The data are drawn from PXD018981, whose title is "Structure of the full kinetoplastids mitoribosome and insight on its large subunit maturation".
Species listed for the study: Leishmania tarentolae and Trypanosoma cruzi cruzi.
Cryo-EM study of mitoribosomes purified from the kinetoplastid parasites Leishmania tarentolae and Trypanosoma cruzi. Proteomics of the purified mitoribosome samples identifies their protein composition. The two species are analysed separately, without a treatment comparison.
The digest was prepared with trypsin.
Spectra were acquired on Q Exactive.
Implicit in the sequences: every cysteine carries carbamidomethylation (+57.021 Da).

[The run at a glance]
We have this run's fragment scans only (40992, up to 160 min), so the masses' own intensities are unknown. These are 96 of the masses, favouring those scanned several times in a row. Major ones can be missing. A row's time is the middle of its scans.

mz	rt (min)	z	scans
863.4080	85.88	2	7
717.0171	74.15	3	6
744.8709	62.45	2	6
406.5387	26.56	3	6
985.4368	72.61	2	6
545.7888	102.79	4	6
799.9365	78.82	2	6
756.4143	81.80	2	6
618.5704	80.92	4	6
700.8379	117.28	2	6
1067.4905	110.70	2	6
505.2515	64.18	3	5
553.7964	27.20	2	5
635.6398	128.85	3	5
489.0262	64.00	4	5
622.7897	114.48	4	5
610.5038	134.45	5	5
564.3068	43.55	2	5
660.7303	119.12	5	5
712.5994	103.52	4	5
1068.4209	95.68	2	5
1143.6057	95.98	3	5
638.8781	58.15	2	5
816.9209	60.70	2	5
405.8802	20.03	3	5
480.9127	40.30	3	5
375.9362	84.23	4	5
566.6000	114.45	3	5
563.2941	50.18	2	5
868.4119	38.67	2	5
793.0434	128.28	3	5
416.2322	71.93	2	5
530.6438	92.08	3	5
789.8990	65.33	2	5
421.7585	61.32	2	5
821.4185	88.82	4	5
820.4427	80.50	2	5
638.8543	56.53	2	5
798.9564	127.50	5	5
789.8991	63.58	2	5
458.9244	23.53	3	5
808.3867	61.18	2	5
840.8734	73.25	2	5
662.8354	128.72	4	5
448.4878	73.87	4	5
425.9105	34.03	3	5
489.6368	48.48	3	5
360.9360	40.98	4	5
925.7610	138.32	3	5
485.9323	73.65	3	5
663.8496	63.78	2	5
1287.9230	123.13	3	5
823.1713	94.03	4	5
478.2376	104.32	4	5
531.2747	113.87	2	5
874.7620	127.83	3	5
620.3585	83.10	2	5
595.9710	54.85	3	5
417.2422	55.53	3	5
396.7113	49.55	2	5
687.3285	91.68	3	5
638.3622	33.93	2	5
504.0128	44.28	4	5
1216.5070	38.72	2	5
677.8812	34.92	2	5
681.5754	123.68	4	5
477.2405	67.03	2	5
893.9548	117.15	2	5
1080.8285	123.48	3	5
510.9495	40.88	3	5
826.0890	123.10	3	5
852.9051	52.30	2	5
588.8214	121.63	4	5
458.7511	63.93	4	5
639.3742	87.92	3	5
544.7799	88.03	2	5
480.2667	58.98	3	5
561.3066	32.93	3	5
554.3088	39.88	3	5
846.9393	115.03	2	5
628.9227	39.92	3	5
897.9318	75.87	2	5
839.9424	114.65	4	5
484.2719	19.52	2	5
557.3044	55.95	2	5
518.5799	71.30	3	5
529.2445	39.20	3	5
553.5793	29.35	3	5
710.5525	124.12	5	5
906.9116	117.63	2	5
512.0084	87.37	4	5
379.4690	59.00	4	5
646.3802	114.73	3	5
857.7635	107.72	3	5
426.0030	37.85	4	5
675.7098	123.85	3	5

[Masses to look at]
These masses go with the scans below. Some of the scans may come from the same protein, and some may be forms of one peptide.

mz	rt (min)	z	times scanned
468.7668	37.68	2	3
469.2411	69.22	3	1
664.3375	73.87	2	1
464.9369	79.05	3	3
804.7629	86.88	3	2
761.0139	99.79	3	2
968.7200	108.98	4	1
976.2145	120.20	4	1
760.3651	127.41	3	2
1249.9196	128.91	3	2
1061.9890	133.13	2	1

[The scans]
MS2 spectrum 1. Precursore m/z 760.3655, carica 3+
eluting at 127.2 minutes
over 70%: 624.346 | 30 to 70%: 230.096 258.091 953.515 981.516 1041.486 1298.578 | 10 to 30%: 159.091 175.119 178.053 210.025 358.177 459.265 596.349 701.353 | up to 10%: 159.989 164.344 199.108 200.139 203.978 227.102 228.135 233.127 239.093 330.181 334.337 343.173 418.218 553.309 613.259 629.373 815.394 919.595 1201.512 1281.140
Peak annotations: y1 +R 175.119 | y3 +GW 418.218 | y5 +PW 701.353 | y6 +N 815.394 | y8 +PE 1041.486 | y9 +C 1201.512 | y10 +P 1298.578 | b3 +RGE 343.173 | b5 +PL 553.309 | b6 +A 624.346 | b9 +PPY 981.516 | a6 596.349 | a9 953.515 | internal EP-CO 199.108 | internal EP 227.102 | internal PC-CO 230.096 | internal PC 258.091 | internal PPY 358.177 | imm(W) 159.091
Putative peptide: RGEPLAPPYPCPENPWGWR
Reliability: 99%
From: Kinteoplast poly(A) polymerase complex 1 subunit (LtaPh_3228700, A0A640KPE5)

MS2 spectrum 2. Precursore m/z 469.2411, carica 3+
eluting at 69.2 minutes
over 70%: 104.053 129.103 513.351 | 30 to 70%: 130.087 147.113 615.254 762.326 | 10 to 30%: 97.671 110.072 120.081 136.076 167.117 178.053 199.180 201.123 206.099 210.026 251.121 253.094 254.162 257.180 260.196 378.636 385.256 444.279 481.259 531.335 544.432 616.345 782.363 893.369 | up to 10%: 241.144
Peak annotations: y1 +K 147.113 | y2 +L 260.196 | y4 +PR 513.351 | y4^2 257.180 | b7 893.369 | y1-H2O 129.103 | y1-NH3 130.087 | a2 251.121 | internal RP 254.162 | imm(M) 104.053 | imm(F) 120.081
Putative peptide: MFMRPDDPRLK
Reliability: 90%
From: Kinteoplast poly(A) polymerase complex 1 subunit (LtaPh_3228700, A0A640KPE5)

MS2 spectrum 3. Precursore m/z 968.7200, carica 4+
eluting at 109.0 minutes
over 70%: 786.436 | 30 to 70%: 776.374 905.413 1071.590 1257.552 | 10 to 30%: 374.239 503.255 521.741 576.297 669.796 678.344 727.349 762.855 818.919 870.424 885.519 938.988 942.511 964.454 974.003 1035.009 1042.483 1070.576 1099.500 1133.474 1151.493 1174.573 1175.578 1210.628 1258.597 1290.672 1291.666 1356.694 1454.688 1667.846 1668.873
Peak annotations: y4 503.255 | y7 +AAM 776.374 | y8 +E 905.413 | y9 +H 1042.483 | y9^2 521.741 | y10 +G 1099.500 | y12 +SA 1257.552 | y14^2 +PV 727.349 | y15^2 +A 762.855 | b8 870.424 | b13^2 678.344 | b16 +LQA 1667.846 | b19^2 +HAA 974.003 | b23^2 1174.573 | parent-NH3^4 964.454
Putative peptide: LEAIRDGDTAALELQAHAASQADAPVSAGHEAAMQAER
Reliability: 90%
From: Kinteoplast poly(A) polymerase complex 1 subunit (LtaPh_3228700, A0A640KPE5)

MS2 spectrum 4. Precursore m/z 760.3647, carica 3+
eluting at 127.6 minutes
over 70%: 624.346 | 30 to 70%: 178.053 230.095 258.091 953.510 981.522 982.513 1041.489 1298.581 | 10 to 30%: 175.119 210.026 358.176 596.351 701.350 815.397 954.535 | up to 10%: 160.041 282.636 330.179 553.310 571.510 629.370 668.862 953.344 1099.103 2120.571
Same precursor as scan 1 and at about the same time. Recurring here: that scan's b5, b6, b9, y1, y5, y6, y8 and y10.
Peak annotations: y1 +R 175.119 | y5 701.350 | y6 +N 815.397 | y8 +PE 1041.489 | y10 +PC 1298.581 | b5 553.310 | b6 +A 624.346 | b9 +PPY 981.522 | a6 596.351 | internal PC-CO 230.095 | internal PC 258.091 | internal PPY 358.176
Putative peptide: RGEPLAPPYPCPENPWGWR
Reliability: 90%
From: Kinteoplast poly(A) polymerase complex 1 subunit (LtaPh_3228700, A0A640KPE5)

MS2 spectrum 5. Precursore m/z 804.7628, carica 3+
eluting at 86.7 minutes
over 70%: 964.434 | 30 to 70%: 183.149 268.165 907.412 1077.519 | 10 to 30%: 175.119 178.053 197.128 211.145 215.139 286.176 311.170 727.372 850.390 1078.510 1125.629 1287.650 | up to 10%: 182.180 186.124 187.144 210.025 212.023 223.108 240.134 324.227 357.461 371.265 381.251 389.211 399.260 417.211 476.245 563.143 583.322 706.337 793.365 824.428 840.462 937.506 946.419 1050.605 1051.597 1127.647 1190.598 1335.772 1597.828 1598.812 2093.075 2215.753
Peak annotations: y1 +R 175.119 | y3 +VD 389.211 | y4 +S 476.245 | y6 +TE 706.337 | y7 +S 793.365 | y8 +G 850.390 | y9 +G 907.412 | y10 +G 964.434 | y11 +I 1077.519 | y12 +I 1190.598 | y13 +P 1287.650 | y17 1597.828 | b2 +LT 215.139 | b3 +A 286.176 | b4 +L 399.260 | b13 1125.629 | b15 +PI 1335.772 | y10-H2O 946.419 | b2-H2O 197.128 | b3-H2O 268.165 | b4-H2O 381.251 | a2 187.144 | a4 371.265 | internal PI-CO 183.149 | internal GK 186.124 | internal PI 211.145 | internal PAA 240.134 | internal PAAA 311.170 | internal PII 324.227
Putative peptide: LTALGSSGKPAAAPIIGGGSTESVDR
Reliability: 99%
From: Kinteoplast poly(A) polymerase complex 1 subunit (LtaPh_3228700, A0A640KPE5)

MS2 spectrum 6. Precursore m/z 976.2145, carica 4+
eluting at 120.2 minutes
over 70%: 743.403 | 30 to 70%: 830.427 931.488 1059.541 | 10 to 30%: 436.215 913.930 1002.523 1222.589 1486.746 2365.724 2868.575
Peak annotations: y4 436.215 | y7 +PPL 743.403 | y8 +S 830.427 | y9 +T 931.488 | y10 +A 1002.523 | y11 +G 1059.541 | b12 1222.589
Putative peptide: RAAAMGAQQEAHFEQQAMFAELGGPGGTGATSPPLSSSR
Reliability: 60%
From: Kinteoplast poly(A) polymerase complex 1 subunit (LtaPh_3228700, A0A640KPE5), if the peptide is right

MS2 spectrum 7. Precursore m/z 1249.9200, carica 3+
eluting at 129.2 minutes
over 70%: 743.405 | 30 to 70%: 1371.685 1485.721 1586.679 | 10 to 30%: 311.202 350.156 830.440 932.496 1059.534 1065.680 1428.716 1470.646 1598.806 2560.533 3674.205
Peak annotations: y7 743.405 | y8 +S 830.440 | y11 +GAT 1059.534 | y15 1371.685 | y16 +G 1428.716 | y17 +G 1485.721 | y18 +L 1598.806 | b14 1470.646 | internal AMF 350.156
Putative peptide: AAAMGAQQEAHFEQQAMFAELGGPGGTGATSPPLSSSR selected as M+2
Reliability: 60%
From: Kinteoplast poly(A) polymerase complex 1 subunit (LtaPh_3228700, A0A640KPE5), if the peptide is right

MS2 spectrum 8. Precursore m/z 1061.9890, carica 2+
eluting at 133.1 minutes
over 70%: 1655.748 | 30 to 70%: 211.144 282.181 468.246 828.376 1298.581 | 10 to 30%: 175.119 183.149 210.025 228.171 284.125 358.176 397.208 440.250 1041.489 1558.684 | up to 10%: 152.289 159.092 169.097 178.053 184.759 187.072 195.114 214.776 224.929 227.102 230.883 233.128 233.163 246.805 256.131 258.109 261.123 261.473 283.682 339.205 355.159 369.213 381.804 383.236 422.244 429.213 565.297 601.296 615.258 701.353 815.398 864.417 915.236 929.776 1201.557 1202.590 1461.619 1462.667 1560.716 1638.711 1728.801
Relative to scan 4, the neutral mass is about 156.11 Da lighter. Shared peaks include that scan's y1, y5, y6, y8 and y10. Shifted by that mass: that scan's b5 to 397.208 (b4 here), b6 to 468.246 (b5 here).
Peak annotations: y1 +R 175.119 | y5 701.353 | y6 +N 815.398 | y8 +PE 1041.489 | y10 +PC 1298.581 | y12 +PY 1558.684 | y13 +P 1655.748 | y13^2 828.376 | b2 +GE 187.072 | b3 +P 284.125 | b4 +L 397.208 | b5 +A 468.246 | b6 +P 565.297 | y13-NH3 1638.711 | a3 256.131 | a4 369.213 | a5 440.250 | internal AP 169.097 | internal PL-CO 183.149 | internal PP 195.114 | internal PL 211.144 | internal EP 227.102 | internal PY-CO 233.128 | internal PY 261.123 | internal PLA 282.181 | internal PPY 358.176 | internal APPY 429.213 | internal PPYPC 615.258 | imm(W) 159.092
Putative peptide: GEPLAPPYPCPENPWGWR
Reliability: 90%
From: Kinteoplast poly(A) polymerase complex 1 subunit (LtaPh_3228700, A0A640KPE5)

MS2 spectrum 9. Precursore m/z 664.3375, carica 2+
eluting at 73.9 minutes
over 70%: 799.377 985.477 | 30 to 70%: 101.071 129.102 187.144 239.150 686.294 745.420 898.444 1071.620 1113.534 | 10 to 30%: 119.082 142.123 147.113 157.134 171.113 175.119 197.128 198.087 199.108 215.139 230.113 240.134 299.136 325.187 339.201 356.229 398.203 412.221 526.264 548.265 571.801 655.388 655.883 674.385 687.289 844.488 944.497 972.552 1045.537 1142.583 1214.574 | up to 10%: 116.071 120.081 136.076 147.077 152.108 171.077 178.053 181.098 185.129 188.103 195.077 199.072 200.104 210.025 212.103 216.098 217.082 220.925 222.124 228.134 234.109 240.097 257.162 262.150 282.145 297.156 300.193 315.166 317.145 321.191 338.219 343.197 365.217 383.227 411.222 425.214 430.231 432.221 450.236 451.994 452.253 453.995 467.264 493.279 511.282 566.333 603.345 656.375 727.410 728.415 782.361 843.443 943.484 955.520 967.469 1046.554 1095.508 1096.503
Peak annotations: y1 +R 175.119 | y2 +S 262.150 | y3 +Y 425.214 | y4 +T 526.264 | y5 +C 686.294 | y6 +I 799.377 | y7 +V 898.444 | y8 +S 985.477 | y9 +Q 1113.534 | y10 +T 1214.574 | b2 +IT 215.139 | b3 +Q 343.197 | b4 +S 430.231 | y8-H2O 967.469 | y9-NH3 1096.503 | y9-H2O^2 548.265 | b2-H2O 197.128 | b3-H2O 325.187 | b4-H2O 412.221 | b5-H2O 511.282 | a2 187.144 | internal QS-CO 188.103 | internal QS-H2O 198.087 | internal TQ-H2O 212.103 | internal QS 216.098 | internal TQ 230.113 | internal QSV-H2O 297.156 | internal TQS-H2O 299.136 | internal SVI 300.193 | internal QSV 315.166 | internal TQS 317.145 | imm(Q) 101.071 | imm(Y) 136.076
Putative peptide: ITQSVICTYSR
Reliability: 99%
From: Kinteoplast poly(A) polymerase complex 1 subunit (LtaPh_3228700, A0A640KPE5)
Further peaks fit a co-eluting peptide: QKVQVAASLLDR/2 at m/z 664.39, with b2 257.162 | b3 356.229 | y5 603.345 | y6 674.385 | y7 745.420 | y8 844.488 | y9 972.552 | y10 1071.620

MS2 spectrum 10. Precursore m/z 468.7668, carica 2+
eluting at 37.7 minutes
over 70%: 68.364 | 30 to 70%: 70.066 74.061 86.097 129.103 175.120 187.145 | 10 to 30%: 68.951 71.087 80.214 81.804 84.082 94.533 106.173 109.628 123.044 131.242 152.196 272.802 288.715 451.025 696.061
Peak annotations: none made
Putative peptide: no reliable match

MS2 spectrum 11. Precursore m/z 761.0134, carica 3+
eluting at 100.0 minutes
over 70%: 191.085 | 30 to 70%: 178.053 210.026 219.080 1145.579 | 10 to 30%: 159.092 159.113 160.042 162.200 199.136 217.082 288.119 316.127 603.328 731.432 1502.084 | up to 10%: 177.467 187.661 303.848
Peak annotations: y5 603.328 | y6 +K 731.432 | y10 1145.579 | b2 +SM 219.080 | a2 191.085 | internal TD 217.082 | internal TDA 288.119 | internal EW 316.127 | imm(W) 159.092
Putative peptide: SMTDAEWESVPMADKHAFTK
Reliability: 60%
From: Kinteoplast poly(A) polymerase complex 1 subunit (LtaPh_3228700, A0A640KPE5), if the peptide is right

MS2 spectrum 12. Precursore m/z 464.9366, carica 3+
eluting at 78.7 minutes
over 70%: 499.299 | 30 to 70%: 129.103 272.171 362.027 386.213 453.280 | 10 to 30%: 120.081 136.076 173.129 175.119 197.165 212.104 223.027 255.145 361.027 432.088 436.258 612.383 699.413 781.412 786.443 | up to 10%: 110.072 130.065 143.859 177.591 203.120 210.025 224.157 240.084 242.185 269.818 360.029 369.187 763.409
Peak annotations: y1 +R 175.119 | y2 +P 272.171 | y3 +N 386.213 | y4 +L 499.299 | y5 +L 612.383 | y6 +S 699.413 | y7 +S 786.443 | b2 +KL 242.185 | b4 +PN 453.280 | b8 781.412 | y2-NH3 255.145 | y3-NH3 369.187 | b4-NH3 436.258 | b8-H2O 763.409 | internal PN 212.104
Putative peptide: KLPNPGSSLLNPR
Reliability: 99%
From: Kinteoplast poly(A) polymerase complex 1 subunit (LtaPh_3228700, A0A640KPE5)

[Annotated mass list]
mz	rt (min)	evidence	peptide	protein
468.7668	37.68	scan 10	no label	-
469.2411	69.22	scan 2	MFMRPDDPRLK	Kinteoplast poly(A) polymerase complex 1 subunit (A0A640KPE5)
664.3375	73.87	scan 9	ITQSVICTYSR	Kinteoplast poly(A) polymerase complex 1 subunit (A0A640KPE5)
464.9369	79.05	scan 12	KLPNPGSSLLNPR	Kinteoplast poly(A) polymerase complex 1 subunit (A0A640KPE5)
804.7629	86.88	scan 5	LTALGSSGKPAAAPIIGGGSTESVDR	Kinteoplast poly(A) polymerase complex 1 subunit (A0A640KPE5)
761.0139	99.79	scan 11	SMTDAEWESVPMADKHAFTK (uncertain)	Kinteoplast poly(A) polymerase complex 1 subunit (A0A640KPE5), if the peptide is right
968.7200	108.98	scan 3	LEAIRDGDTAALELQAHAASQADAPVSAGHEAAMQAER	Kinteoplast poly(A) polymerase complex 1 subunit (A0A640KPE5)
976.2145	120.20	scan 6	RAAAMGAQQEAHFEQQAMFAELGGPGGTGATSPPLSSSR (uncertain)	Kinteoplast poly(A) polymerase complex 1 subunit (A0A640KPE5), if the peptide is right
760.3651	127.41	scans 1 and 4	RGEPLAPPYPCPENPWGWR	Kinteoplast poly(A) polymerase complex 1 subunit (A0A640KPE5)
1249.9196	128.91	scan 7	AAAMGAQQEAHFEQQAMFAELGGPGGTGATSPPLSSSR selected as M+2 (uncertain)	Kinteoplast poly(A) polymerase complex 1 subunit (A0A640KPE5), if the peptide is right
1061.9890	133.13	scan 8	GEPLAPPYPCPENPWGWR	Kinteoplast poly(A) polymerase complex 1 subunit (A0A640KPE5)

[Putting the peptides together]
- Scans 1, 2, 3, 4, 5, 8, 9 and 12: 7 peptides of Kinteoplast poly(A) polymerase complex 1 subunit (LtaPh_3228700, A0A640KPE5). These scans cover residues 13-25, 458-495, 512-522, 577-602, 641-651 and 812-830 of its 838 residues. Scans 6, 7 and 11 may belong here too.